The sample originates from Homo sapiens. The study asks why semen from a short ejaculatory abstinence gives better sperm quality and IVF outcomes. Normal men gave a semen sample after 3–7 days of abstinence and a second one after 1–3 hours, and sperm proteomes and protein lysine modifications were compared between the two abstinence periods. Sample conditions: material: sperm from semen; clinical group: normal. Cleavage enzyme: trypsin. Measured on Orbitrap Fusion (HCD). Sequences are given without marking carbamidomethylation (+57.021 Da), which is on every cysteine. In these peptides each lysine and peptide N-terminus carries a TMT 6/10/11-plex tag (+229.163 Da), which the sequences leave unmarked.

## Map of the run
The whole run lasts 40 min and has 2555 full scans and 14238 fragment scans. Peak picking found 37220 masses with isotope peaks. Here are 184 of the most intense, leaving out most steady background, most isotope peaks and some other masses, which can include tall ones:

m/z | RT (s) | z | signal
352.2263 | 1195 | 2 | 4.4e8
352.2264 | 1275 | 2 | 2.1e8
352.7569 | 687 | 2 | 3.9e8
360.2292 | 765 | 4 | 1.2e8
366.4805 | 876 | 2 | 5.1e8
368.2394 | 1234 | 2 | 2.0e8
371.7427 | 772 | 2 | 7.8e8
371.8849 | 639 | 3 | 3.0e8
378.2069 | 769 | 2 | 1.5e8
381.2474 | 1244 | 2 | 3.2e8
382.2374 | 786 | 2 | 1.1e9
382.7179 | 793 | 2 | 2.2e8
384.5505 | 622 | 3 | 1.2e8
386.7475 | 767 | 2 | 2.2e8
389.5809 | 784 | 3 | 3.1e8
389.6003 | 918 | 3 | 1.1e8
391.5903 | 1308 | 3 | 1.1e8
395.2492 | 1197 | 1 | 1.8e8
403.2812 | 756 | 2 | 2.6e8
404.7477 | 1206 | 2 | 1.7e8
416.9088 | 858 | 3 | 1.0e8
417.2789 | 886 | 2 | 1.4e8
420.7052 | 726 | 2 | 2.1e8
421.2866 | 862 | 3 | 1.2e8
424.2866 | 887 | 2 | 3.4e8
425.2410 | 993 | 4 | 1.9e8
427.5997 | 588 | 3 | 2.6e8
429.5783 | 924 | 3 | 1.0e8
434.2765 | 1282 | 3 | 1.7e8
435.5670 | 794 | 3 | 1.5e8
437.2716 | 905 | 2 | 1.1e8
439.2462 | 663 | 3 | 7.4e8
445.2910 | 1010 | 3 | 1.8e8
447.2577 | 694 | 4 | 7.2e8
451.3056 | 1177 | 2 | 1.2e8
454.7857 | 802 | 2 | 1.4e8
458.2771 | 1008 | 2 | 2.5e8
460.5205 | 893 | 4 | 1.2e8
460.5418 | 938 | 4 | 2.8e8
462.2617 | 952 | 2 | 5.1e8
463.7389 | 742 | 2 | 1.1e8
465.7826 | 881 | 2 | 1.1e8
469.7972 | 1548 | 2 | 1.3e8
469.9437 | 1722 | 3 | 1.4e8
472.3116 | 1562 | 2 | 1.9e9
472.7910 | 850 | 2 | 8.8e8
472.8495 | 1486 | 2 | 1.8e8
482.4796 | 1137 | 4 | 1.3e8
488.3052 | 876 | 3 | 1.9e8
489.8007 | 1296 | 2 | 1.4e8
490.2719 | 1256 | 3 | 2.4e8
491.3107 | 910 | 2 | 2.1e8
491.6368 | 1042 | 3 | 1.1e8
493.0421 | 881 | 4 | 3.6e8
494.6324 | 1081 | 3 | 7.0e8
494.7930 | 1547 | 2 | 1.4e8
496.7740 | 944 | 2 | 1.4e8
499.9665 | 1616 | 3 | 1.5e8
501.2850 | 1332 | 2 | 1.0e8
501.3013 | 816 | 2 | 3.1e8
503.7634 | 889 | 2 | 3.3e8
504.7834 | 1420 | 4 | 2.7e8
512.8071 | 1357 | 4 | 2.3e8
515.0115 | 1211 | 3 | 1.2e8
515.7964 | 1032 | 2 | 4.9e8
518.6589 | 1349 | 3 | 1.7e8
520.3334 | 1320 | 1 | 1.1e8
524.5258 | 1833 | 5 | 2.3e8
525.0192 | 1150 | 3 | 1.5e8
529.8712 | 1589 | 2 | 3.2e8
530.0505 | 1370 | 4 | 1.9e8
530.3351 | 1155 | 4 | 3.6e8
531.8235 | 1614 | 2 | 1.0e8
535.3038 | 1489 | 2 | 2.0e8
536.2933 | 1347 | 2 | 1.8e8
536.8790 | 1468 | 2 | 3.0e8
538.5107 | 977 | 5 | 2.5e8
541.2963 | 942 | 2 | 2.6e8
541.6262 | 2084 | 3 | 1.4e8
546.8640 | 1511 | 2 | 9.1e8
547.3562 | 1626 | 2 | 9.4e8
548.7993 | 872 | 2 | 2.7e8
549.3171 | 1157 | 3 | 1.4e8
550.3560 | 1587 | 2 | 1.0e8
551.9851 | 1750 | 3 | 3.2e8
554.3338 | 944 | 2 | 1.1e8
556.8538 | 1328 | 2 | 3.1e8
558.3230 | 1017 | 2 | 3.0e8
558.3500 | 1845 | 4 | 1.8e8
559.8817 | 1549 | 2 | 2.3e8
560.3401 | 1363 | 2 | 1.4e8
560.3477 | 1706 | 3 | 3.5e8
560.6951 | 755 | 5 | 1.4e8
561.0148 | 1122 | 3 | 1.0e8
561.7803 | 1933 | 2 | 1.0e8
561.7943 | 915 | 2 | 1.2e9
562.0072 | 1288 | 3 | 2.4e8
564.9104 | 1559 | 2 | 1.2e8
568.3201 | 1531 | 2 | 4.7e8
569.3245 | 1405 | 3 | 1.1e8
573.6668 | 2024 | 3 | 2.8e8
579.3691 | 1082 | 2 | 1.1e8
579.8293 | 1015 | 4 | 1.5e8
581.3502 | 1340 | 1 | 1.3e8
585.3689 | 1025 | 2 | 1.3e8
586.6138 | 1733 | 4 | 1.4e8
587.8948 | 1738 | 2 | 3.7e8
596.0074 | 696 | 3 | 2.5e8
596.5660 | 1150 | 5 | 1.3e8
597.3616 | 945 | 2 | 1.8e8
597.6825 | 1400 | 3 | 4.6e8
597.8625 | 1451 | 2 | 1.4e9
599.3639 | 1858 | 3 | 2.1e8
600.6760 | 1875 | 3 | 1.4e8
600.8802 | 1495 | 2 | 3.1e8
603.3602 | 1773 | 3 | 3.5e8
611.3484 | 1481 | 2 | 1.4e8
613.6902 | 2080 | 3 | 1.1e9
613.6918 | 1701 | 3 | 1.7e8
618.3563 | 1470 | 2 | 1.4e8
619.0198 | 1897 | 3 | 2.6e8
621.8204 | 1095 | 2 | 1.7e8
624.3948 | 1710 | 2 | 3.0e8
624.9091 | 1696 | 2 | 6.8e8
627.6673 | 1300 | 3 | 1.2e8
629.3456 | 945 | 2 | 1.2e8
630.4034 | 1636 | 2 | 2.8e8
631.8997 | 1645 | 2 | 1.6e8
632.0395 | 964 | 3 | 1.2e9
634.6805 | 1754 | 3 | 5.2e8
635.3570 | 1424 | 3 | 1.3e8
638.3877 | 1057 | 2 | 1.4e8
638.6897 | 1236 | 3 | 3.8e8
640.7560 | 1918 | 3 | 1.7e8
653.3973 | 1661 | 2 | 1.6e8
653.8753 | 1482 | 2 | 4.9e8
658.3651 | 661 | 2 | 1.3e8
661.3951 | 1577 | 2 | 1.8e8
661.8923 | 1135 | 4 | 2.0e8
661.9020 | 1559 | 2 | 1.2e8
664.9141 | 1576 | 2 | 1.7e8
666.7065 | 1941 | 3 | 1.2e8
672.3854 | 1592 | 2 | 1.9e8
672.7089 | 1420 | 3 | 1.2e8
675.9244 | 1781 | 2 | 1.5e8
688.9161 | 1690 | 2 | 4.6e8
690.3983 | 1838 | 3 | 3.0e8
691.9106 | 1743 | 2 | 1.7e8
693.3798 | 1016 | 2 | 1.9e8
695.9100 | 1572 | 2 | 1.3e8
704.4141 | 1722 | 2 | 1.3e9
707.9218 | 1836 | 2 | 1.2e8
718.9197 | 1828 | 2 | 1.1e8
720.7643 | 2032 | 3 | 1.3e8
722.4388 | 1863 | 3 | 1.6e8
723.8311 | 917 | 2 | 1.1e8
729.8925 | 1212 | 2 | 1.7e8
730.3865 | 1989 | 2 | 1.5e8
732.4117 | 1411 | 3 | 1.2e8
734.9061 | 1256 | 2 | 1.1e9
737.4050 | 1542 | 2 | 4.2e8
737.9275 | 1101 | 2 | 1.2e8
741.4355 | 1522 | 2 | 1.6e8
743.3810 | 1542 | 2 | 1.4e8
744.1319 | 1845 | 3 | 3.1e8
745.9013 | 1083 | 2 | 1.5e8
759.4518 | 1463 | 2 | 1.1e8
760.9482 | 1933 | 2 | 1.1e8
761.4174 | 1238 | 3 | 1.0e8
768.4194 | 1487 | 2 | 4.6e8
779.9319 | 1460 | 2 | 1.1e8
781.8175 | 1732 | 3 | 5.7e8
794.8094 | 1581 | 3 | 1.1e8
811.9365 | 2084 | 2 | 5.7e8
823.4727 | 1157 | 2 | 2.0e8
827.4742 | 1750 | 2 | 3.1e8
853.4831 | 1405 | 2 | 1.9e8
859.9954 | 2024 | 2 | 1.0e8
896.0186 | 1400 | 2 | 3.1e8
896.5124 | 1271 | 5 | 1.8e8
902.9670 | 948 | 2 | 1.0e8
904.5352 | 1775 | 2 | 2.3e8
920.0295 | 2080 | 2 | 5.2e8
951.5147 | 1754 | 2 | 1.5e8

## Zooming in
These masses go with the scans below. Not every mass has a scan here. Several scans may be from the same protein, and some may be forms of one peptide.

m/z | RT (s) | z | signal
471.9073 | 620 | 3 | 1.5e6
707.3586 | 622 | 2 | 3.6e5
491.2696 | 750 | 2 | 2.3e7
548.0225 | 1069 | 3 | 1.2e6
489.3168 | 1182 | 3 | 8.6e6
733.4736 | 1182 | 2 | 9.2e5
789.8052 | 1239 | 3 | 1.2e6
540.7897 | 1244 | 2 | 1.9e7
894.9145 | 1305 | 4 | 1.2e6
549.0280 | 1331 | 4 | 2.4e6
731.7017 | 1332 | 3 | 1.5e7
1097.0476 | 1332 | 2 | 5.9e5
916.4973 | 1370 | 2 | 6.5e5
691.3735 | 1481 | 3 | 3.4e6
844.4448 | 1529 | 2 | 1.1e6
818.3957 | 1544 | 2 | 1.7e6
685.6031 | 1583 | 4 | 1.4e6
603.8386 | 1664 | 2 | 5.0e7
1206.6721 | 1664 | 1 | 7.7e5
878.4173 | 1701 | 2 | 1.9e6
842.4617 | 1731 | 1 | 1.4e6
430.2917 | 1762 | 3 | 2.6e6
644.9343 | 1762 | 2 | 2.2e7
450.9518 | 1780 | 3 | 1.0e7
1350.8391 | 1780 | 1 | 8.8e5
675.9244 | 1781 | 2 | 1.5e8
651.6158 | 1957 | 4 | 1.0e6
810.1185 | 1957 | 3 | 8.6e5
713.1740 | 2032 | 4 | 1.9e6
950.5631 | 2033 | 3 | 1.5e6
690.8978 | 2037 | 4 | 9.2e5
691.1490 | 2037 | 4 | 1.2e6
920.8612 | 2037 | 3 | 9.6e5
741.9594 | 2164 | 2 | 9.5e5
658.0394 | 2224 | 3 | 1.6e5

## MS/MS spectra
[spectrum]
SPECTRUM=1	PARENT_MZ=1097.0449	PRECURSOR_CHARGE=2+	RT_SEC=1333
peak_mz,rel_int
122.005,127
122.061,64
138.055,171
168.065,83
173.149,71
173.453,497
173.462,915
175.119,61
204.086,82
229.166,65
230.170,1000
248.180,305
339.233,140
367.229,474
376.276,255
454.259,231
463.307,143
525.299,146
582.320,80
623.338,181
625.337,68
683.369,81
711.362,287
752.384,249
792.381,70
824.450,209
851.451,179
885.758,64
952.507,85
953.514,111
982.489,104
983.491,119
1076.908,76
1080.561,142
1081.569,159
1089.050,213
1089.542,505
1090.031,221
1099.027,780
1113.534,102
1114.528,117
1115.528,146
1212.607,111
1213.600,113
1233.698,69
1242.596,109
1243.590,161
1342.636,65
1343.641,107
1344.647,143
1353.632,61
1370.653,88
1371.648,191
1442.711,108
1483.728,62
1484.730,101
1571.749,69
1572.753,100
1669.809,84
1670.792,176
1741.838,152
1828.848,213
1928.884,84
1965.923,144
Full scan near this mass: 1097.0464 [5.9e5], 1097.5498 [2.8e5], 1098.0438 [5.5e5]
Candidate: HSAGELQQMMVECSK
Estimated confidence: very high, 99%
From: Carnitine O-palmitoyltransferase 2, mitochondrial (CPT2, P23786)
Matched peaks:
230.170 → whole tag
339.233 → a(1)
367.229 → b(1)
376.276 → y(1)
454.259 → b(2)
463.307 → y(2)
525.299 → b(3)
582.320 → b(4)
623.338 → y(3)
683.369 → a(5)
711.362 → b(5)
752.384 → y(4)
824.450 → b(6)
851.451 → y(5)
952.507 → b(7)
982.489 → y(6)
983.491 → y(6) iso1
1080.561 → b(8)
1081.569 → b(8) iso1
1113.534 → y(7)
1114.528 → y(7) iso1
1115.528 → y(7) iso2
1342.636 → b(10)

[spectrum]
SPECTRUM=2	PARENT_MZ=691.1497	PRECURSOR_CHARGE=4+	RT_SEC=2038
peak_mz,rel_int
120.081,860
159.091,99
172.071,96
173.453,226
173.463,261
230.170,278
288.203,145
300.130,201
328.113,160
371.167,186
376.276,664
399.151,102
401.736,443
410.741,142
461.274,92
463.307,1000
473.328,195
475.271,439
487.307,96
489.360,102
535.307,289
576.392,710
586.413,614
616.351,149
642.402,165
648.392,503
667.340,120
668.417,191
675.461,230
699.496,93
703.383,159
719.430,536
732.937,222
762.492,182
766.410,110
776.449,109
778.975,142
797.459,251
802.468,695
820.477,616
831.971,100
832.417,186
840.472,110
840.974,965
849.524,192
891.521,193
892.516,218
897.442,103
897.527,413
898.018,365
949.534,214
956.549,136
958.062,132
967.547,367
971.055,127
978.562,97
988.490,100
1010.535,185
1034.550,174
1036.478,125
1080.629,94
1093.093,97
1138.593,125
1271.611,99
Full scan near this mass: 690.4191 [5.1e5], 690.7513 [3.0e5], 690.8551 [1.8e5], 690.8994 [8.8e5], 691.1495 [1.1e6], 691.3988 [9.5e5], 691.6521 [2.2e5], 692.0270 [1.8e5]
Candidate: SAFLATFLSEEKESSVLSK with an M+1 precursor
Estimated confidence: very high, 99%
From: Heat shock transcription factor, Y-linked (HSFY1, Q96LI6)
Matched peaks:
120.081 → imm(F)
230.170 → whole tag
376.276 → y(1)
463.307 → y(2)
487.307 → int(EK)
535.307 → b(3)
576.392 → y(3)
616.351 → int(EEK)
648.392 → b(4)
668.417 → y(8)++
675.461 → y(4)
703.383 → int(SEEK)
719.430 → b(5)
732.937 → y(9)++
762.492 → y(5)
797.459 → y(10)++
802.468 → b(6)-H2O
820.477 → b(6)
831.971 → y(11)-H2O++
840.974 → y(11)++
849.524 → y(6)
949.534 → b(7)-H2O
967.547 → b(7)
971.055 → y(13)++
978.562 → y(7)
1034.550 → b(15)-H2O++
1080.629 → b(8)
1093.093 → b(16)++

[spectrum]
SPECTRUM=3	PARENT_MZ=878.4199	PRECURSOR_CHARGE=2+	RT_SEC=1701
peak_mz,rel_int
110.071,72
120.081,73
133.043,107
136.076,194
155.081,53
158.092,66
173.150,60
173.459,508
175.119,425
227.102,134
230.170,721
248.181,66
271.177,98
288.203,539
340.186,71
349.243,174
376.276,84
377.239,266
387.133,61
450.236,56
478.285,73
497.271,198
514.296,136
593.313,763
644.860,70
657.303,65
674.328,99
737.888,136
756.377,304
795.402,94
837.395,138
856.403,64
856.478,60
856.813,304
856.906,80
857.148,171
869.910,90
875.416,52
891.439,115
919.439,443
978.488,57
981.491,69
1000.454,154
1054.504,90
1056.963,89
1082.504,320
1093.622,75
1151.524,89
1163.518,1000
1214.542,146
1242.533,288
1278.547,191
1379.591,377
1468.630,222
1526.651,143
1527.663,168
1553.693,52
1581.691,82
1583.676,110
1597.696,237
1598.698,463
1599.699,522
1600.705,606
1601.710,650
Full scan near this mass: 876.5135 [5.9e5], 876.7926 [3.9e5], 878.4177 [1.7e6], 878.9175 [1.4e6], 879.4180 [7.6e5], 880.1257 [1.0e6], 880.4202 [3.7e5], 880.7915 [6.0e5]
Candidate: FTDYYYCPELR
Estimated confidence: very high, 99%
From: Kelch-like protein 10 (KLHL10, Q6JEL2)
Matched peaks:
120.081 → imm(F)
133.043 → imm(C(cam))
136.076 → imm(Y)
158.092 → y(1)-NH3
175.119 → y(1)
227.102 → int(PE)
230.170 → whole tag
271.177 → y(2)-NH3
288.203 → y(2)
340.186 → int(PEL)
349.243 → a(1)
377.239 → b(1)
387.133 → int(CPE)
478.285 → b(2)
497.271 → y(4)-NH3
514.296 → y(4)
593.313 → b(3)
657.303 → y(5)-NH3
674.328 → y(5)
756.377 → b(4)
837.395 → y(6)
869.910 → precursor-NH3++
891.439 → a(5)
919.439 → b(5)
1000.454 → y(7)
1054.504 → a(6)
1082.504 → b(6)
1163.518 → y(8)
1214.542 → a(7)
1242.533 → b(7)
1278.547 → y(9)
1379.591 → y(10)
1468.630 → b(9)

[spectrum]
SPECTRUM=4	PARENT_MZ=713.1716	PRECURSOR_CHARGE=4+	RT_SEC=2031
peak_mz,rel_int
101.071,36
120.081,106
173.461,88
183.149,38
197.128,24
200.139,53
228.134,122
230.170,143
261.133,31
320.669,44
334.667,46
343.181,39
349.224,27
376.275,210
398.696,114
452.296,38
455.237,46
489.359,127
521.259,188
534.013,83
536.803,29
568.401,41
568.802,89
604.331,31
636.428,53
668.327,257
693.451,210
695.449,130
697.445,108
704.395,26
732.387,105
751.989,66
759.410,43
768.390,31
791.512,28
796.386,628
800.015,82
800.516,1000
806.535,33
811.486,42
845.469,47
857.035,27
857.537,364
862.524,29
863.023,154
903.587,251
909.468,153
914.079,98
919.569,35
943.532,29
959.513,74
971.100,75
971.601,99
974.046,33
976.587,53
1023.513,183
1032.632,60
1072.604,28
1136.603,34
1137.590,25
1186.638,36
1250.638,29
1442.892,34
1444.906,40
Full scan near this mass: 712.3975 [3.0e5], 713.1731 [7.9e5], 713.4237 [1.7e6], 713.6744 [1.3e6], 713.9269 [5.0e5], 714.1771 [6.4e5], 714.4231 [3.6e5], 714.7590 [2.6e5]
Candidate: M[Oxidation]SGFQINLNPLKEPLGFIK
Estimated confidence: very high, 99%
From: Synaptophysin-like protein 1 (SYPL1, Q16563)
Matched peaks:
101.071 → imm(Q)
120.081 → imm(F)
200.139 → int(IN-CO)
228.134 → int(IN)
230.170 → whole tag
376.275 → y(1)
452.296 → y(6)++
489.359 → y(2)
521.259 → b(3)
534.013 → y(10)+++
568.401 → int(PLK)
604.331 → b(4)-CH4SO
636.428 → y(3)
668.327 → b(4)
693.451 → y(4)
695.449 → y(8)++
697.445 → int(PLKE)
732.387 → b(5)-CH4SO
751.989 → y(9)++
768.390 → a(5)
791.512 → y(10)-H2O++
796.386 → b(5)
800.516 → y(10)++
806.535 → y(5)
845.469 → b(6)-CH4SO
857.537 → y(11)++
903.587 → y(6)
909.468 → b(6)
914.079 → y(12)++
959.513 → b(7)-CH4SO
971.100 → y(13)++
971.601 → y(13)++ iso1
974.046 → b(13)++
1023.513 → b(7)
1032.632 → y(7)
1072.604 → b(8)-CH4SO
1136.603 → b(8)
1186.638 → b(9)-CH4SO
1250.638 → b(9)

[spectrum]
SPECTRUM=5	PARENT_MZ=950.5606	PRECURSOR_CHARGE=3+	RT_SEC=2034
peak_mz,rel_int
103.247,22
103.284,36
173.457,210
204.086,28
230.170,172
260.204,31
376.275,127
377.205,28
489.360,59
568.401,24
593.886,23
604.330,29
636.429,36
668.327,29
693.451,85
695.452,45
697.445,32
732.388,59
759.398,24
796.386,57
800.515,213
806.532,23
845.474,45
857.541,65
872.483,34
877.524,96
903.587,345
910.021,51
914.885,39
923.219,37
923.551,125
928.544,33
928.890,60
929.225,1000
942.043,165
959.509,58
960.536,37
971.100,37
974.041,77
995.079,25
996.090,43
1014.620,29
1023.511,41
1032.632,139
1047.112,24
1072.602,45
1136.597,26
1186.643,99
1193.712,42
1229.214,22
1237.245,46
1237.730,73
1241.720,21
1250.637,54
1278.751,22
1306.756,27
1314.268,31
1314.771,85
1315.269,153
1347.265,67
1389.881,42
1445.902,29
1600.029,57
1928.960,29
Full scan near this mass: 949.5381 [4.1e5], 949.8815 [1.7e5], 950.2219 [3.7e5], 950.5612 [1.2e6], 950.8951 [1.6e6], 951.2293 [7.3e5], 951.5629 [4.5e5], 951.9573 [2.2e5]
The same neutral mass as scan 4, in a different charge state and at about the same time. Recurring here: scan 4's y(4), y(5), y(6), y(7), y(8)++, y(10)++, y(11)++ and y(13)++.
Candidate: M[Oxidation]SGFQINLNPLKEPLGFIK
Estimated confidence: very high, 99%
From: Synaptophysin-like protein 1 (SYPL1, Q16563)
Matched peaks:
230.170 → whole tag
376.275 → y(1)
377.205 → b(1)
489.360 → y(2)
568.401 → int(PLK)
604.330 → b(4)-CH4SO
636.429 → y(3)
668.327 → b(4)
693.451 → y(4)
695.452 → y(8)++
697.445 → int(PLKE)
732.388 → b(5)-CH4SO
796.386 → b(5)
800.515 → y(10)++
806.532 → y(5)
845.474 → b(6)-CH4SO
857.541 → y(11)++
903.587 → y(6)
929.225 → precursor-CH4SO+++
959.509 → b(7)-CH4SO
971.100 → y(13)++
974.041 → b(13)++
1014.620 → y(7)-H2O
1023.511 → b(7)
1032.632 → y(7)
1072.602 → b(8)-CH4SO
1136.597 → b(8)
1186.643 → b(9)-CH4SO
1193.712 → y(17)++
1237.245 → y(18)++
1250.637 → b(9)
1389.881 → y(8)
1600.029 → y(10)

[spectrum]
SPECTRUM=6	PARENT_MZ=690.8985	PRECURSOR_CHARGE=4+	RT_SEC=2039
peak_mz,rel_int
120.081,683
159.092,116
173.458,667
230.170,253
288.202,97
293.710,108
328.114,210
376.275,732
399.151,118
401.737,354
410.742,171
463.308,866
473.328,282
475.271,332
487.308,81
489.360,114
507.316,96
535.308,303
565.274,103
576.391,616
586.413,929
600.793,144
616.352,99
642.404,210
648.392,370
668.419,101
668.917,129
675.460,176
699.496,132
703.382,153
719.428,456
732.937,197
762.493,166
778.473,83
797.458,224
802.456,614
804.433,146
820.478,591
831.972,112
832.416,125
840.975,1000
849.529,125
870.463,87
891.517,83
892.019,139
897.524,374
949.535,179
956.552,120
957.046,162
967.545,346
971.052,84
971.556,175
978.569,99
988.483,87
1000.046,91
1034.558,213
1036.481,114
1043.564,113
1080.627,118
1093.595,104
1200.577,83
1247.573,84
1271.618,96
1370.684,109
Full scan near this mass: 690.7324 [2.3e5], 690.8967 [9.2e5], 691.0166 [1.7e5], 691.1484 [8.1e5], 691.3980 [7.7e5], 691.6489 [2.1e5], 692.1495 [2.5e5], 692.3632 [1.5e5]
Candidate: SAFLATFLSEEKESSVLSK
Estimated confidence: very high, 99%
From: Heat shock transcription factor, Y-linked (HSFY1, Q96LI6)
Matched peaks:
120.081 → imm(F)
230.170 → whole tag
376.275 → y(1)
463.308 → y(2)
487.308 → int(EK)
507.316 → a(3)
535.308 → b(3)
576.391 → y(3)
616.352 → int(EEK)
648.392 → b(4)
668.419 → y(8)++
668.917 → y(8)++ iso1
675.460 → y(4)
703.382 → int(SEEK)
719.428 → b(5)
732.937 → y(9)++
762.493 → y(5)
797.458 → y(10)++
820.478 → b(6)
831.972 → y(11)-H2O++
840.975 → y(11)++
849.529 → y(6)
897.524 → y(12)++
949.535 → b(7)-H2O
967.545 → b(7)
971.052 → y(13)++
971.556 → y(13)++ iso1
978.569 → y(7)
1000.046 → b(14)++
1034.558 → b(15)-H2O++
1043.564 → b(15)++
1080.627 → b(8)

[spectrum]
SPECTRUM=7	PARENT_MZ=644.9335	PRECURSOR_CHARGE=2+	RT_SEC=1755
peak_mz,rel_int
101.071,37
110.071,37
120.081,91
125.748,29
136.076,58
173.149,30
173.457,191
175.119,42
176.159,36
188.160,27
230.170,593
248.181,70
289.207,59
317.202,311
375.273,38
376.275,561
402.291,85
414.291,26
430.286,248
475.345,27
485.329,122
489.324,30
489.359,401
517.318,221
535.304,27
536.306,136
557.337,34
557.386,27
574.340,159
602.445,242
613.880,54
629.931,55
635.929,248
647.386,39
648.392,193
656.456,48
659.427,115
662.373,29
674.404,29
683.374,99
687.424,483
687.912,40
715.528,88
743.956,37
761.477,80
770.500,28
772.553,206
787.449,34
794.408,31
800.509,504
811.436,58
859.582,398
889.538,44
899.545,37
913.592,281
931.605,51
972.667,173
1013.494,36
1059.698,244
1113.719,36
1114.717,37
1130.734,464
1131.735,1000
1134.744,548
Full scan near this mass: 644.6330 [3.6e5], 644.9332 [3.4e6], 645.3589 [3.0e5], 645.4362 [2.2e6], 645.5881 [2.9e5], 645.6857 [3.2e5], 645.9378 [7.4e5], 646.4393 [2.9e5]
Candidate: SLSGLILK
Estimated confidence: very high, 99%
From: Transportin-1 (TNPO1, Q92973) (or a close relative)
Matched peaks:
230.170 → whole tag
289.207 → a(1)
317.202 → b(1)
376.275 → y(1)
402.291 → a(2)
430.286 → b(2)
489.324 → a(3)
489.359 → y(2)
517.318 → b(3)
574.340 → b(4)
602.445 → y(3)
635.929 → precursor-H2O++
659.427 → a(5)
687.424 → b(5)
715.528 → y(4)
772.553 → y(5)
800.509 → b(6)
859.582 → y(6)
913.592 → b(7)
972.667 → y(7)

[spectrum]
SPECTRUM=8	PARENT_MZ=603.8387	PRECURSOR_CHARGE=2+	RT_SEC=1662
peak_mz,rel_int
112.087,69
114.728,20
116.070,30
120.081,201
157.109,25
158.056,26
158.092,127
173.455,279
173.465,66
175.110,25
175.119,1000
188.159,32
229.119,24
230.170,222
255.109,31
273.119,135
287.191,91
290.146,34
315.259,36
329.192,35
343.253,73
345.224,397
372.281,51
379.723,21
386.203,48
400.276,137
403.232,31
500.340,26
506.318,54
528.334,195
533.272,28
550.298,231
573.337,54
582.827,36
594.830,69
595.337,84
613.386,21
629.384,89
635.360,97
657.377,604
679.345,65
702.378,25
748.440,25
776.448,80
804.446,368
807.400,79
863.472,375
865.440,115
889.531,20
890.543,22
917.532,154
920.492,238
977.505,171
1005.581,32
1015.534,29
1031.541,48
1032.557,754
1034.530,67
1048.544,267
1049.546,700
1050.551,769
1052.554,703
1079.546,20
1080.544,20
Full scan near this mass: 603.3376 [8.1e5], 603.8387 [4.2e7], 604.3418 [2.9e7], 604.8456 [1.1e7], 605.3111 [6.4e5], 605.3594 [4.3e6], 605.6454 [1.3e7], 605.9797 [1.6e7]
Candidate: GLQEFLDR
Estimated confidence: very high, 99%
From: Nuclear pore complex protein Nup155 (NUP155, O75694)
Matched peaks:
112.087 → imm(R-NH3)
120.081 → imm(F)
157.109 → y(1)-H2O
158.092 → y(1)-NH3
175.119 → y(1)
229.119 → int(LD)
230.170 → whole tag
273.119 → y(2)-NH3
287.191 → b(1)
290.146 → y(2)
372.281 → a(2)
386.203 → y(3)-NH3
400.276 → b(2)
403.232 → y(3)
500.340 → a(3)
528.334 → b(3)
533.272 → y(4)-NH3
550.298 → y(4)
594.830 → precursor-H2O++
595.337 → precursor-H2O++ iso1
629.384 → a(4)
657.377 → b(4)
679.345 → y(5)
776.448 → a(5)
804.446 → b(5)
807.400 → y(6)
889.531 → a(6)
917.532 → b(6)
920.492 → y(7)
1015.534 → b(7)-NH3
1032.557 → b(7)

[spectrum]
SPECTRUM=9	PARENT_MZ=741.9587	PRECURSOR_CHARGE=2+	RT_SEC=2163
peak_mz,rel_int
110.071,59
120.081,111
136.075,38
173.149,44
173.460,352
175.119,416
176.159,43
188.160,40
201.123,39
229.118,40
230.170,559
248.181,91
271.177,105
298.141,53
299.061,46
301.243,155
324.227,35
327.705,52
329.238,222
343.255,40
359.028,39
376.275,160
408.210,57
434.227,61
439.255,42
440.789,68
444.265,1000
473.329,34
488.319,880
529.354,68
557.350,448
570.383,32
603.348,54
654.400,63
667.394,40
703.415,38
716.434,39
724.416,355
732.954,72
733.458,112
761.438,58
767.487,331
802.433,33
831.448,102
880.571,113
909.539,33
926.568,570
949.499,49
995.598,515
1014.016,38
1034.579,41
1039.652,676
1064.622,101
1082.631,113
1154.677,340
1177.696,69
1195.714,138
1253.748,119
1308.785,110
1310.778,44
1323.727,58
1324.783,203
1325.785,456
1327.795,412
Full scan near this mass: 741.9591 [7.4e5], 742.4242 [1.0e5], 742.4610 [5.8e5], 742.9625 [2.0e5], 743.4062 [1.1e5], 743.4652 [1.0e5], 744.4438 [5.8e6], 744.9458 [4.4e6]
Candidate: VDLPLIDSLIR
Estimated confidence: very high, 99%
From: Protein SAAL1 (SAAL1, Q96ER3)
Matched peaks:
175.119 → y(1)
201.123 → int(SL)
229.118 → int(DL)
230.170 → whole tag
271.177 → y(2)-NH3
301.243 → a(1)
324.227 → int(LPL)
329.238 → b(1)
439.255 → int(DLPL)
444.265 → b(2)
488.319 → y(4)
529.354 → a(3)
557.350 → b(3)
603.348 → y(5)
654.400 → b(4)
716.434 → y(6)
732.954 → precursor-H2O++
733.458 → precursor-H2O++ iso1
767.487 → b(5)
880.571 → b(6)
909.539 → y(8)-NH3
926.568 → y(8)
995.598 → b(7)
1039.652 → y(9)
1064.622 → b(8)-H2O
1082.631 → b(8)
1154.677 → y(10)
1177.696 → b(9)-H2O
1195.714 → b(9)

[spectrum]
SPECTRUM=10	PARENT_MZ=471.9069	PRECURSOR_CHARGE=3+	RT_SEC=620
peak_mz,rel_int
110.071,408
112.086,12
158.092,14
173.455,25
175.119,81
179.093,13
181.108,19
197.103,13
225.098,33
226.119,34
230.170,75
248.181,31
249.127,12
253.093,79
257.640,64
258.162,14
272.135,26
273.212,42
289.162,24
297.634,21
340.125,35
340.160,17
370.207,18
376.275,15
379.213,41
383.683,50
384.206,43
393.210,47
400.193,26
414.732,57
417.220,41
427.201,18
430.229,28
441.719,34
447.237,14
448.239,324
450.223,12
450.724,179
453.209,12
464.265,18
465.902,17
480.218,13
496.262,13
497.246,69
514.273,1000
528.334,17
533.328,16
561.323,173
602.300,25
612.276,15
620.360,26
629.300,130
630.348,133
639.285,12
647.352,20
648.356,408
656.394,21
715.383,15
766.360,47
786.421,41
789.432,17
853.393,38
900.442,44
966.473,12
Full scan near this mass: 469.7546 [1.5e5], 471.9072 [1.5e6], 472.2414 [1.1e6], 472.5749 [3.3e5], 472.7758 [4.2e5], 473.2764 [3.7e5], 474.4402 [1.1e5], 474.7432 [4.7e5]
Candidate: W[Dioxidation]ISHDPQNR
Estimated confidence: high, 90%
From: Kelch-like protein 10 (KLHL10, Q6JEL2)
Matched peaks:
110.071 → imm(H)
112.086 → imm(R-NH3)
158.092 → y(1)-NH3
175.119 → y(1)
197.103 → int(SH-CO)
225.098 → int(SH)
226.119 → int(PQ)
230.170 → whole tag
249.127 → y(4)-NH3++
253.093 → int(HD)
257.640 → y(4)++
272.135 → y(2)-NH3
289.162 → y(2)
340.125 → int(SHD)
340.160 → int(PQN)
383.683 → y(6)++
384.206 → b(4)-H2O++
393.210 → b(4)++
400.193 → y(3)-NH3
417.220 → y(3)
427.201 → y(7)++
441.719 → b(5)-H2O++
448.239 → b(1)
450.724 → b(5)++
453.209 → int(ISHD)
465.902 → precursor-H2O+++
496.262 → y(4)-H2O
497.246 → y(4)-NH3
514.273 → y(4)
533.328 → a(2)
561.323 → b(2)
612.276 → y(5)-NH3
620.360 → a(3)
629.300 → y(5)
630.348 → b(3)-H2O
648.356 → b(3)
766.360 → y(6)
853.393 → y(7)
900.442 → b(5)
966.473 → y(8)

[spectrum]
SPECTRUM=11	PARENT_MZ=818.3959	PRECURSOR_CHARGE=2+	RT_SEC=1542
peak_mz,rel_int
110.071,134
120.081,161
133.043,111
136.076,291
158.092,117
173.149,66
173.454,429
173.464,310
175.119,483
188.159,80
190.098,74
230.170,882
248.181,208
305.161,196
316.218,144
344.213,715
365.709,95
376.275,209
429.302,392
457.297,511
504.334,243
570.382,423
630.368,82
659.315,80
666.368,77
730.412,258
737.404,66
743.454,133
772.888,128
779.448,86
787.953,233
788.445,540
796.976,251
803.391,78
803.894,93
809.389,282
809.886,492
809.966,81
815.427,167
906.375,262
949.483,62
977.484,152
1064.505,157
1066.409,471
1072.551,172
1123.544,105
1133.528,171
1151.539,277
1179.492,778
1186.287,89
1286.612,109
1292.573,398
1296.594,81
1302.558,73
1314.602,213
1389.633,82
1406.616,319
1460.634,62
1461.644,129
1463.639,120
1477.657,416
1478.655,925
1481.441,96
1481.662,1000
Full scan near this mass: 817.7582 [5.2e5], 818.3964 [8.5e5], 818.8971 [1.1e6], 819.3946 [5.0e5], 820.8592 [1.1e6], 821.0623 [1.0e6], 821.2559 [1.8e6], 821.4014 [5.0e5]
Candidate: NILCSCSSYFR
Estimated confidence: very high, 99%
From: Kelch-like protein 10 (KLHL10, Q6JEL2)
Matched peaks:
120.081 → imm(F)
133.043 → imm(C(cam))
136.076 → imm(Y)
158.092 → y(1)-NH3
175.119 → y(1)
230.170 → whole tag
305.161 → y(2)-NH3
316.218 → a(1)
344.213 → b(1)
429.302 → a(2)
457.297 → b(2)
570.382 → b(3)
659.315 → y(5)
730.412 → b(4)
809.389 → precursor-H2O++
809.886 → precursor-NH3++
906.375 → y(7)
1064.505 → b(7)
1066.409 → y(8)
1123.544 → a(8)
1133.528 → b(8)-H2O
1151.539 → b(8)
1179.492 → y(9)
1286.612 → a(9)
1292.573 → y(10)
1296.594 → b(9)-H2O
1314.602 → b(9)

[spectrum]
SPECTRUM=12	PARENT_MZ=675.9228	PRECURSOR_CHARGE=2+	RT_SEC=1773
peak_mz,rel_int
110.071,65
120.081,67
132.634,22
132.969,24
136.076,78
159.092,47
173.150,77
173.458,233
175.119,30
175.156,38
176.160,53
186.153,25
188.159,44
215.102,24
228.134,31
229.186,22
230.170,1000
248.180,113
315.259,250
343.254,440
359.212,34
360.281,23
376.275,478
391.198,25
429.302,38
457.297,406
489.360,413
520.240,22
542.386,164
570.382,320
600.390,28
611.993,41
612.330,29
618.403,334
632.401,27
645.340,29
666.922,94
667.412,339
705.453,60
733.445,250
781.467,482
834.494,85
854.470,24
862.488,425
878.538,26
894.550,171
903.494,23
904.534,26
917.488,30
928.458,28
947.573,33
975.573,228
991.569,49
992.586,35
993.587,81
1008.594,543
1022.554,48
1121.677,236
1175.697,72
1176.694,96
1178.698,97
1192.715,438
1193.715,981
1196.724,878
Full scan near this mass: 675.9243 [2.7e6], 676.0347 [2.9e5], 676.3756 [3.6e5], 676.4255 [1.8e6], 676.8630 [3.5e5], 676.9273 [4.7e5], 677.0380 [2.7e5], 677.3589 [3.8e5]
Candidate: LNLYELK
Estimated confidence: very high, 99%
From: Proteasome subunit beta type-3 (PSMB3, P49720)
Matched peaks:
136.076 → imm(Y)
228.134 → int(NL)
230.170 → whole tag
315.259 → a(1)
343.254 → b(1)
376.275 → y(1)
391.198 → int(NLY)
429.302 → a(2)
457.297 → b(2)
489.360 → y(2)
520.240 → int(NLYE)
542.386 → a(3)
570.382 → b(3)
600.390 → y(3)-H2O
618.403 → y(3)
666.922 → precursor-H2O++
667.412 → precursor-NH3++
705.453 → a(4)
733.445 → b(4)
781.467 → y(4)
834.494 → a(5)
862.488 → b(5)
894.550 → y(5)
947.573 → a(6)
975.573 → b(6)
991.569 → y(6)-NH3
1008.594 → y(6)

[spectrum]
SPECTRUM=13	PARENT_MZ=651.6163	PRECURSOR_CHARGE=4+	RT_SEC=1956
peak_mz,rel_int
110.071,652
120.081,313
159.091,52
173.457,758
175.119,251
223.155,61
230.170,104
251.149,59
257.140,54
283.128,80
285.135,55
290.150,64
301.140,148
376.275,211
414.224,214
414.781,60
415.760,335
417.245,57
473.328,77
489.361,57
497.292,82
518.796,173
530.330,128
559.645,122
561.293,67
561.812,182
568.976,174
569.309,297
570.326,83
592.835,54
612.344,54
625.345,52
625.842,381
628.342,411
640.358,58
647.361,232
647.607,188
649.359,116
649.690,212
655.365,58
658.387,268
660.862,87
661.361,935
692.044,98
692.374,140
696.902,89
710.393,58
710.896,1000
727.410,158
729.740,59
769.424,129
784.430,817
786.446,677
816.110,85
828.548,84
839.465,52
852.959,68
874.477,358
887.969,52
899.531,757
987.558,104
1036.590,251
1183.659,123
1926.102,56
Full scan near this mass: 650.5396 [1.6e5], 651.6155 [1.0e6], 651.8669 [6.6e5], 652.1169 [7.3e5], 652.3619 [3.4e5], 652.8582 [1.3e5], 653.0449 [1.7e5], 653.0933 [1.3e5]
Candidate: KQDYEQAVFHLQQLLER
Estimated confidence: very high, 99%
From: Tetratricopeptide repeat protein 21B (TTC21B, Q7Z4L5)
Matched peaks:
110.071 → imm(H)
120.081 → imm(F)
175.119 → y(1)
223.155 → int(HL-CO)
230.170 → whole tag
251.149 → int(HL)
257.140 → int(FH-CO)
285.135 → int(FH)
415.760 → b(3)++
417.245 → y(3)
497.292 → b(4)++
518.796 → y(8)++
530.330 → y(4)
561.812 → b(5)++
568.976 → b(10)+++
569.309 → b(10)+++ iso1
625.842 → b(6)++
647.361 → precursor-NH3++++
647.607 → precursor-NH3++++ iso1
649.359 → b(12)+++
649.690 → b(12)+++ iso1
658.387 → y(5)
661.361 → b(7)++
692.044 → b(13)+++
692.374 → b(13)+++ iso1
710.896 → b(8)++
729.740 → b(14)+++
769.424 → y(6)-NH3
784.430 → b(9)++
786.446 → y(6)
852.959 → b(10)++
899.531 → y(7)
1036.590 → y(8)
1183.659 → y(9)

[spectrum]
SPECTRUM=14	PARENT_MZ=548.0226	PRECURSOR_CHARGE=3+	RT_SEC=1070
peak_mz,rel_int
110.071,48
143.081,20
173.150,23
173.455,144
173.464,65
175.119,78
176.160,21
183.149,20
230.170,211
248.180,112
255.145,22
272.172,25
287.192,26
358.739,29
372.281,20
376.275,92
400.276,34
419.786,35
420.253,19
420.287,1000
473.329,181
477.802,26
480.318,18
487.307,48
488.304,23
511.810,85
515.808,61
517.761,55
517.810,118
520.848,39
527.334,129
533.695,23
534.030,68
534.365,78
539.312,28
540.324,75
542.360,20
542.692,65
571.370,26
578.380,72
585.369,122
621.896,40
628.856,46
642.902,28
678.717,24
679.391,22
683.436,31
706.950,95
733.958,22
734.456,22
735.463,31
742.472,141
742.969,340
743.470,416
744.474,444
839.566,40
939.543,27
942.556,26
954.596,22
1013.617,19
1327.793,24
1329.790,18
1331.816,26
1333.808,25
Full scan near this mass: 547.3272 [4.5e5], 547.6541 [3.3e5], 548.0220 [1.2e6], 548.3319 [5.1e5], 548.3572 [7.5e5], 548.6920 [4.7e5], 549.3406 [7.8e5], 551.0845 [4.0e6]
Candidate: GLSPVKEPK
Estimated confidence: high, 90%
From: Nuclear protein MDM1 (MDM1, Q8TC05)
Matched peaks:
230.170 → whole tag
287.192 → b(1)
372.281 → a(2)
376.275 → y(1)
400.276 → b(2)
473.329 → y(2)
480.318 → y(4)++
487.307 → b(3)
520.848 → b(6)++
578.380 → y(6)++
585.369 → b(7)++
621.896 → y(7)++
683.436 → b(5)

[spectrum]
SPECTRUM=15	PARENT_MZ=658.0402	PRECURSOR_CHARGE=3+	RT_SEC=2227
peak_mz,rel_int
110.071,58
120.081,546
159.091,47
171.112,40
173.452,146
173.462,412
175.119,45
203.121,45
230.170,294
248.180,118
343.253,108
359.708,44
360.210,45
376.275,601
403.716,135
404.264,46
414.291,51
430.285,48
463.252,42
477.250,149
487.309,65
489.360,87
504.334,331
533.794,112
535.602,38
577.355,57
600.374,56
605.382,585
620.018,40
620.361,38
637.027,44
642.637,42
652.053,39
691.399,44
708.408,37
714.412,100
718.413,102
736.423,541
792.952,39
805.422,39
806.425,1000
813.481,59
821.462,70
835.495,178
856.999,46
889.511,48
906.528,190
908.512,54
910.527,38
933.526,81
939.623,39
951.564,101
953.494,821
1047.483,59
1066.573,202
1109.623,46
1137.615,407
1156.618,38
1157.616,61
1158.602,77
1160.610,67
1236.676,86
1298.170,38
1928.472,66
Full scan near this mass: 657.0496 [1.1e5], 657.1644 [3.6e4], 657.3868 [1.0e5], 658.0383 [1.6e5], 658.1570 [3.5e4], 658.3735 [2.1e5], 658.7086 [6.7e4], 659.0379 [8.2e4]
Candidate: ISFNDFLAVMTQK
Estimated confidence: very high, 99%
From: Centrin-1 (CETN1, Q12798)
Matched peaks:
120.081 → imm(F)
171.112 → int(AV)
230.170 → whole tag
343.253 → b(1)
359.708 → y(4)-H2O++
376.275 → y(1)
430.285 → b(2)
487.309 → y(2)-NH3
504.334 → y(2)
577.355 → b(3)
605.382 → y(3)
691.399 → b(4)
718.413 → y(4)-H2O
736.423 → y(4)
806.425 → b(5)
835.495 → y(5)
906.528 → y(6)
953.494 → b(6)
1066.573 → b(7)
1109.623 → a(8)
1137.615 → b(8)
1236.676 → b(9)

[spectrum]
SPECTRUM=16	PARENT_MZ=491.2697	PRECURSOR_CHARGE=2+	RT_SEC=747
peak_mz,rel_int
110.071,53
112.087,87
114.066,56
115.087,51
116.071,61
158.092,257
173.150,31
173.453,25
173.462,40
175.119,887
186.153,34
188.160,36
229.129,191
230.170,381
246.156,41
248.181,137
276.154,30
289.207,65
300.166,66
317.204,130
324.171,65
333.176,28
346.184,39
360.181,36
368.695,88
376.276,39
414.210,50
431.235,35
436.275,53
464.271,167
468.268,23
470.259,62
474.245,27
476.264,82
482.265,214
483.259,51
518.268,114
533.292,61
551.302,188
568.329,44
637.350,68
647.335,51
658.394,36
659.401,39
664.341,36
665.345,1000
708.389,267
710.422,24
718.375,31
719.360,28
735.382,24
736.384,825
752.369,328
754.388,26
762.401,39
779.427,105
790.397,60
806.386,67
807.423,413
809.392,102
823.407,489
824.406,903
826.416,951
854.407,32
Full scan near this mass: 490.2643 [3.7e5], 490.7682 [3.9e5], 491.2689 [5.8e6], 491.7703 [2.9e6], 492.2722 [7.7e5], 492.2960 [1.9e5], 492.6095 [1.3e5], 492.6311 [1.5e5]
Candidate: SFSNAAR
Estimated confidence: very high, 99%
From: Nuclear pore complex protein Nup155 (NUP155, O75694)
Matched peaks:
112.087 → imm(R-NH3)
158.092 → y(1)-NH3
175.119 → y(1)
229.129 → y(2)-NH3
230.170 → whole tag
246.156 → y(2)
289.207 → a(1)
300.166 → y(3)-NH3
317.204 → b(1)
333.176 → y(6)++
414.210 → y(4)-NH3
431.235 → y(4)
436.275 → a(2)
464.271 → b(2)
482.265 → precursor-H2O++
518.268 → y(5)
533.292 → b(3)-H2O
551.302 → b(3)
637.350 → a(4)
647.335 → b(4)-H2O
665.345 → b(4)
708.389 → a(5)
718.375 → b(5)-H2O
719.360 → b(5)-NH3
736.384 → b(5)
779.427 → a(6)
790.397 → b(6)-NH3
807.423 → b(6)

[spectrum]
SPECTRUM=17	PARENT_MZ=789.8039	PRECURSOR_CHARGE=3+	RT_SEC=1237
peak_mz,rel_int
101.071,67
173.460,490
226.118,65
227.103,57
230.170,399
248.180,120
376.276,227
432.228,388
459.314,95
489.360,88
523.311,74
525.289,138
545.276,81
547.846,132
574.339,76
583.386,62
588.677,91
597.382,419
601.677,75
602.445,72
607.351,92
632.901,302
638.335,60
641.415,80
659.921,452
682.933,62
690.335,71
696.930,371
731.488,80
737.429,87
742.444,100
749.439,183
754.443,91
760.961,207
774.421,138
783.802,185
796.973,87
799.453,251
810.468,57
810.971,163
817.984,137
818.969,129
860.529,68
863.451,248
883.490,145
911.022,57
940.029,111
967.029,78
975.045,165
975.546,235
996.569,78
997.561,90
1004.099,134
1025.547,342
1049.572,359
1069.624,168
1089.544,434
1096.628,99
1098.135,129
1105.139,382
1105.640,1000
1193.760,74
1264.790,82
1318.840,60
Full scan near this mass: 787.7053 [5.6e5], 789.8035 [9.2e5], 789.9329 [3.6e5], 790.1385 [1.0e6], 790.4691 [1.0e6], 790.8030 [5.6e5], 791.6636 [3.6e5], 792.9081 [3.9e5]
Candidate: MSEKDTKEEILK
Estimated confidence: very high, 99%
From: Centrin-1 (CETN1, Q12798) (or a close relative)
Matched peaks:
230.170 → whole tag
376.276 → y(1)
489.360 → y(2)
525.289 → b(5)++
574.339 → int(SEK)
602.445 → y(3)
659.921 → y(7)++
731.488 → y(4)
754.443 → b(7)++
783.802 → precursor-H2O+++
818.969 → b(8)++
860.529 → y(5)
883.490 → b(9)++
940.029 → b(10)++
996.569 → b(11)++
1004.099 → y(11)++
1049.572 → b(5)
1318.840 → y(7)

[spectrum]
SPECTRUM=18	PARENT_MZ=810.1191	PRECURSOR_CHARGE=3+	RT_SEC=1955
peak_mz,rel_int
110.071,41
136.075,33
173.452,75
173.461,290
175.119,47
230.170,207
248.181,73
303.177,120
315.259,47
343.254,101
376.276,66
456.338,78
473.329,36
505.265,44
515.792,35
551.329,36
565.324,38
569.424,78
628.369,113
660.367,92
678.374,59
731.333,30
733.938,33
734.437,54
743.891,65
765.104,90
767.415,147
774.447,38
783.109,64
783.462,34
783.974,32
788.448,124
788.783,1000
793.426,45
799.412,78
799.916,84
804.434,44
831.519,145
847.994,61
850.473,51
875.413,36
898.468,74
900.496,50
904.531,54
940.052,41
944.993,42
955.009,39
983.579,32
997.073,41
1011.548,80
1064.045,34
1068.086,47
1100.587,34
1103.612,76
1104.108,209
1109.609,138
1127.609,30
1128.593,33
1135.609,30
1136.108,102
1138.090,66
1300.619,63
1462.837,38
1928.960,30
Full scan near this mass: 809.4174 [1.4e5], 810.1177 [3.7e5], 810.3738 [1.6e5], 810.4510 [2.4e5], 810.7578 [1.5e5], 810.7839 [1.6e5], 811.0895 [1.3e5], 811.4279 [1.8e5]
Candidate: LLLFDYDKVELANM[Oxidation]NR
Estimated confidence: very high, 99%
From: Ubiquitin-like modifier-activating enzyme 5 (UBA5, Q9GZZ9)
Matched peaks:
136.075 → imm(Y)
175.119 → y(1)
230.170 → whole tag
315.259 → a(1)
343.254 → b(1)
456.338 → b(2)
569.424 → b(3)
628.369 → y(9)-CH4SO++
660.367 → y(9)++
733.938 → b(8)++
734.437 → b(8)++ iso1
767.415 → y(11)-CH4SO++
783.462 → b(9)++
788.783 → precursor-CH4SO+++
799.412 → y(11)++
799.916 → y(11)++ iso1
804.434 → precursor-NH3+++
831.519 → b(5)
847.994 → b(10)++
898.468 → y(8)-CH4SO
904.531 → b(11)++
940.052 → b(12)++
997.073 → b(13)++
1109.609 → b(7)
1127.609 → b(15)++

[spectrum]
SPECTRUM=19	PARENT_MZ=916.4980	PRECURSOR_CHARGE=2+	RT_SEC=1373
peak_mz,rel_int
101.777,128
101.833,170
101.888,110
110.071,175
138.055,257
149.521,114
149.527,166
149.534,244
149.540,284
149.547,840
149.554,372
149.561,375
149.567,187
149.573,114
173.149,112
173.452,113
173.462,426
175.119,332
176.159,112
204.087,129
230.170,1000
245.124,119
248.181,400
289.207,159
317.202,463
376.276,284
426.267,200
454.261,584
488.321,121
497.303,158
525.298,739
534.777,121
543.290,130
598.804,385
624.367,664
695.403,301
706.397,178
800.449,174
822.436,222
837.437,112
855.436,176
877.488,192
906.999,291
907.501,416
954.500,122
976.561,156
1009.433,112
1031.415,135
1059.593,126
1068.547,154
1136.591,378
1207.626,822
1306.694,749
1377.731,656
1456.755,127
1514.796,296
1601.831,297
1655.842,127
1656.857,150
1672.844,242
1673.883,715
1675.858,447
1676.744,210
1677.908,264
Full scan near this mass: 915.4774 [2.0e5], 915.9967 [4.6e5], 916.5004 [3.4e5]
Candidate: SHAVACVNQFIISR with an M+1 precursor
Estimated confidence: very high, 99%
From: Transportin-1 (TNPO1, Q92973)
Matched peaks:
110.071 → imm(H)
175.119 → y(1)
230.170 → whole tag
245.124 → y(2)-NH3
289.207 → a(1)
317.202 → b(1)
426.267 → a(2)
454.261 → b(2)
488.321 → y(4)
497.303 → a(3)
525.298 → b(3)
534.777 → b(8)++
598.804 → b(9)++
624.367 → b(4)
695.403 → b(5)
855.436 → b(6)
877.488 → y(7)
906.999 → precursor-H2O++
907.501 → precursor-H2O++ iso1
954.500 → b(7)
976.561 → y(8)
1068.547 → b(8)
1136.591 → y(9)
1207.626 → y(10)
1306.694 → y(11)
1377.731 → y(12)
1456.755 → b(11)
1514.796 → y(13)
1656.857 → b(13)

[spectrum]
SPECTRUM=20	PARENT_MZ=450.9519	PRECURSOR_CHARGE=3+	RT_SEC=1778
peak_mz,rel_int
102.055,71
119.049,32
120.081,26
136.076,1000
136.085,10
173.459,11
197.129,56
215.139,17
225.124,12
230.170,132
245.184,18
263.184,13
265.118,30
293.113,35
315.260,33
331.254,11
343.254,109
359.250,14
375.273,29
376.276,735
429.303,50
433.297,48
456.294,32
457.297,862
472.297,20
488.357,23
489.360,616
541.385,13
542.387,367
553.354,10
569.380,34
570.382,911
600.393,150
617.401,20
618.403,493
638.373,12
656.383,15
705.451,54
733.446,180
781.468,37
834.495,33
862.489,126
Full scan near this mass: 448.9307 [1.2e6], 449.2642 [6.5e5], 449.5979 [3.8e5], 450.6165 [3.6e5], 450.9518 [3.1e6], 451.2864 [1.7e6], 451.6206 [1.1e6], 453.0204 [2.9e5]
The same neutral mass as scan 12, at another charge and at about the same time. The peaks in common include that scan's b(2), b(3), b(4), b(5), y(1), y(2), y(3) and y(4).
Candidate: LNLYELK
Estimated confidence: very high, 98%
From: Proteasome subunit beta type-3 (PSMB3, P49720)
Matched peaks:
102.055 → imm(E)
136.076 → imm(Y)
230.170 → whole tag
245.184 → y(2)++
265.118 → int(YE-CO)
293.113 → int(YE)
315.260 → a(1)
343.254 → b(1)
359.250 → y(1)-NH3
376.276 → y(1)
429.303 → a(2)
457.297 → b(2)
489.360 → y(2)
542.387 → a(3)
553.354 → b(3)-NH3
570.382 → b(3)
600.393 → y(3)-H2O
618.403 → y(3)
705.451 → a(4)
733.446 → b(4)
781.468 → y(4)
834.495 → a(5)
862.489 → b(5)

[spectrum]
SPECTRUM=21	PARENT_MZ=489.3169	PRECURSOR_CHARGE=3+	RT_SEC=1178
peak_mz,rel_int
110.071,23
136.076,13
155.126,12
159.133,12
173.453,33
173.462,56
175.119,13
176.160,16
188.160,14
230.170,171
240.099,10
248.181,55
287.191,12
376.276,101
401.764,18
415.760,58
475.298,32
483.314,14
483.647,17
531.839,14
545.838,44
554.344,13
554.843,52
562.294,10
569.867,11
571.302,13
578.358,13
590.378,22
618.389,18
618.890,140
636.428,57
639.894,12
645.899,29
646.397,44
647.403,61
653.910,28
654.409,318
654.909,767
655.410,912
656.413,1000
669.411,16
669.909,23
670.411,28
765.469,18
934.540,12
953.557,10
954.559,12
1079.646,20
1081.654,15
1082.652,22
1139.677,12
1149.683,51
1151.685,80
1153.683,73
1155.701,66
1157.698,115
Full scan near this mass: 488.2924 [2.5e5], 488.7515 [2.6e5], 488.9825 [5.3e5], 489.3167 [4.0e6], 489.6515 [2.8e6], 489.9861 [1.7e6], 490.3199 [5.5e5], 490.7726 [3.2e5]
Candidate: GGKEFLK
Estimated confidence: high, 90%
From: Carnitine O-palmitoyltransferase 2, mitochondrial (CPT2, P23786)
Matched peaks:
230.170 → whole tag
287.191 → b(1)
376.276 → y(1)
415.760 → b(4)++
483.314 → precursor-H2O+++
483.647 → precursor-H2O+++ iso1
545.838 → b(6)++
590.378 → y(6)++
636.428 → y(3)
765.469 → y(4)

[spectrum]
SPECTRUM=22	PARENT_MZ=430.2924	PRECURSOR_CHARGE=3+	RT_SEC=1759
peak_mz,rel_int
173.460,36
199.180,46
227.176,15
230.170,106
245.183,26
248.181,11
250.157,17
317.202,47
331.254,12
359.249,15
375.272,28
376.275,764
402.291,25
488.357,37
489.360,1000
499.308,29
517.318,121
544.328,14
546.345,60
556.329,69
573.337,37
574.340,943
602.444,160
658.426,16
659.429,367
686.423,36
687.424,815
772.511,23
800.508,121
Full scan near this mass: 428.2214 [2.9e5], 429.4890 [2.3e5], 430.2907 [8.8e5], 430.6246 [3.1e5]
Same neutral mass as scan 7, in a different charge state and at about the same time. The peaks in common include that scan's b(1), b(3), b(4), b(5), b(6), y(1), y(2) and y(3).
Candidate: SLSGLILK
Estimated confidence: very high, 99%
From: Transportin-1 (TNPO1, Q92973) (or a close relative)
Matched peaks:
199.180 → int(LI-CO)
227.176 → int(LI)
230.170 → whole tag
245.183 → y(2)++
317.202 → b(1)
359.249 → y(1)-NH3
376.275 → y(1)
402.291 → a(2)
489.360 → y(2)
499.308 → b(3)-H2O
517.318 → b(3)
546.345 → a(4)
556.329 → b(4)-H2O
574.340 → b(4)
602.444 → y(3)
659.429 → a(5)
687.424 → b(5)
772.511 → a(6)
800.508 → b(6)

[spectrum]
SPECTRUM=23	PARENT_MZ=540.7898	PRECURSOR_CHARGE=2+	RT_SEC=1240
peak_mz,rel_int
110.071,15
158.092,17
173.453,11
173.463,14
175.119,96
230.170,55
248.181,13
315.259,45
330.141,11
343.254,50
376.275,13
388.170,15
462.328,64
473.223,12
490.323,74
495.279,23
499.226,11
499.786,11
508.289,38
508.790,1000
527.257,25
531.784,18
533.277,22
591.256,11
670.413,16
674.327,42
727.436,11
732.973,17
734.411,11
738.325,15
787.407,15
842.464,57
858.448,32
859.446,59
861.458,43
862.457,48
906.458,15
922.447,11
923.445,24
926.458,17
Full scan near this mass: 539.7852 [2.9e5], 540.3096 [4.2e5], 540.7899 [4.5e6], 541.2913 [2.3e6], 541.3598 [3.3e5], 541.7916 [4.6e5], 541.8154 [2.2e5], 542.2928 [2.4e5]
Candidate: IFPM[Oxidation]GDR
Estimated confidence: very high, 99%
From: Proteasome subunit beta type-3 (PSMB3, P49720)
Matched peaks:
158.092 → y(1)-NH3
175.119 → y(1)
230.170 → whole tag
315.259 → a(1)
330.141 → y(3)-NH3
343.254 → b(1)
462.328 → a(2)
490.323 → b(2)
508.790 → precursor-CH4SO++
527.257 → y(5)-CH4SO
531.784 → precursor-H2O++
591.256 → y(5)
670.413 → b(4)-CH4SO
674.327 → y(6)-CH4SO
727.436 → b(5)-CH4SO
734.411 → b(4)
738.325 → y(6)
842.464 → b(6)-CH4SO
906.458 → b(6)

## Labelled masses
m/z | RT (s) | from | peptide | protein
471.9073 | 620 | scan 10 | W[Dioxidation]ISHDPQNR | KLHL10
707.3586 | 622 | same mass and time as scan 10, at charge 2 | W[Dioxidation]ISHDPQNR | KLHL10
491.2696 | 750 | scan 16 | SFSNAAR | NUP155
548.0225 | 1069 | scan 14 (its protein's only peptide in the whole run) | GLSPVKEPK | MDM1 (rests on one peptide)
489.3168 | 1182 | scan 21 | GGKEFLK | CPT2
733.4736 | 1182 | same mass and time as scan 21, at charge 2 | GGKEFLK | CPT2
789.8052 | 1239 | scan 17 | MSEKDTKEEILK | CETN1 (or a close relative)
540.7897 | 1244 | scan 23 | IFPM[Oxidation]GDR | PSMB3
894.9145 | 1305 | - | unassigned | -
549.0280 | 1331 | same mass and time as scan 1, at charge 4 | HSAGELQQMMVECSK | CPT2
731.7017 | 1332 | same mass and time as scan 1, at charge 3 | HSAGELQQMMVECSK | CPT2
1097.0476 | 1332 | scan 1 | HSAGELQQMMVECSK | CPT2
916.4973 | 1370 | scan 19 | SHAVACVNQFIISR with an M+1 precursor | TNPO1
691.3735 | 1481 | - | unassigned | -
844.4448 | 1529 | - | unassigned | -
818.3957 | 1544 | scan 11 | NILCSCSSYFR | KLHL10
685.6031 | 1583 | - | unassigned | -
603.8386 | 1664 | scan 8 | GLQEFLDR | NUP155
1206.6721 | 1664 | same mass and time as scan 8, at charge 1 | GLQEFLDR | NUP155
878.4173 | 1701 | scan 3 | FTDYYYCPELR | KLHL10
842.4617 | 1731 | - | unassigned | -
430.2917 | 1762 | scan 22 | SLSGLILK | TNPO1 (or a close relative)
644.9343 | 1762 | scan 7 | SLSGLILK | TNPO1 (or a close relative)
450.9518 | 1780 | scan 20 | LNLYELK | PSMB3
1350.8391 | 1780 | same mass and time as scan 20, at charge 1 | LNLYELK | PSMB3
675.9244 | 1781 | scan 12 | LNLYELK | PSMB3
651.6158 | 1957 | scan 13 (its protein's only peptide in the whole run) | KQDYEQAVFHLQQLLER | TTC21B (rests on one peptide)
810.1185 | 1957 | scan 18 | LLLFDYDKVELANM[Oxidation]NR | UBA5
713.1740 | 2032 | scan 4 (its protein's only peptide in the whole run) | M[Oxidation]SGFQINLNPLKEPLGFIK | SYPL1 (rests on one peptide)
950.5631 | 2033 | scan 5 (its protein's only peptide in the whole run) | M[Oxidation]SGFQINLNPLKEPLGFIK | SYPL1 (rests on one peptide)
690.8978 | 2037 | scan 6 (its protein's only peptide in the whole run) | SAFLATFLSEEKESSVLSK | HSFY1 (rests on one peptide)
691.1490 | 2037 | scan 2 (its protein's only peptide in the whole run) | SAFLATFLSEEKESSVLSK with an M+1 precursor | HSFY1 (rests on one peptide)
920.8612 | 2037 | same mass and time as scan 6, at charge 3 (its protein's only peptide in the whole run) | SAFLATFLSEEKESSVLSK | HSFY1 (rests on one peptide)
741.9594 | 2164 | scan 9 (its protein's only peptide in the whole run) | VDLPLIDSLIR | SAAL1 (rests on one peptide)
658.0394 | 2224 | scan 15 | ISFNDFLAVMTQK | CETN1

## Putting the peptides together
- Scans 1 and 21: 2 peptides of Carnitine O-palmitoyltransferase 2, mitochondrial (CPT2, P23786). These scans cover residues 451-457 and 523-537 of its 658 residues.
- Scans 3, 10 and 11: 3 peptides of Kelch-like protein 10 (KLHL10, Q6JEL2). These scans cover residues 55-65, 147-157 and 210-218 of its 608 residues.
- Scans 7, 19 and 22: 2 peptides of Transportin-1 (TNPO1, Q92973). These scans cover residues 74-81 and 200-213 of its 898 residues. 1 of the peptides could also come from a close relative.
- Scans 8 and 16: 2 peptides of Nuclear pore complex protein Nup155 (NUP155, O75694). These scans cover residues 716-723 and 1090-1096 of its 1391 residues.
- Scans 12, 20 and 23: 2 peptides of Proteasome subunit beta type-3 (PSMB3, P49720). These scans cover residues 42-48 and 71-77 of its 205 residues.
- Scans 15 and 17: 2 peptides of Centrin-1 (CETN1, Q12798). These scans cover residues 84-108 of its 172 residues. 1 of the peptides could also come from a close relative.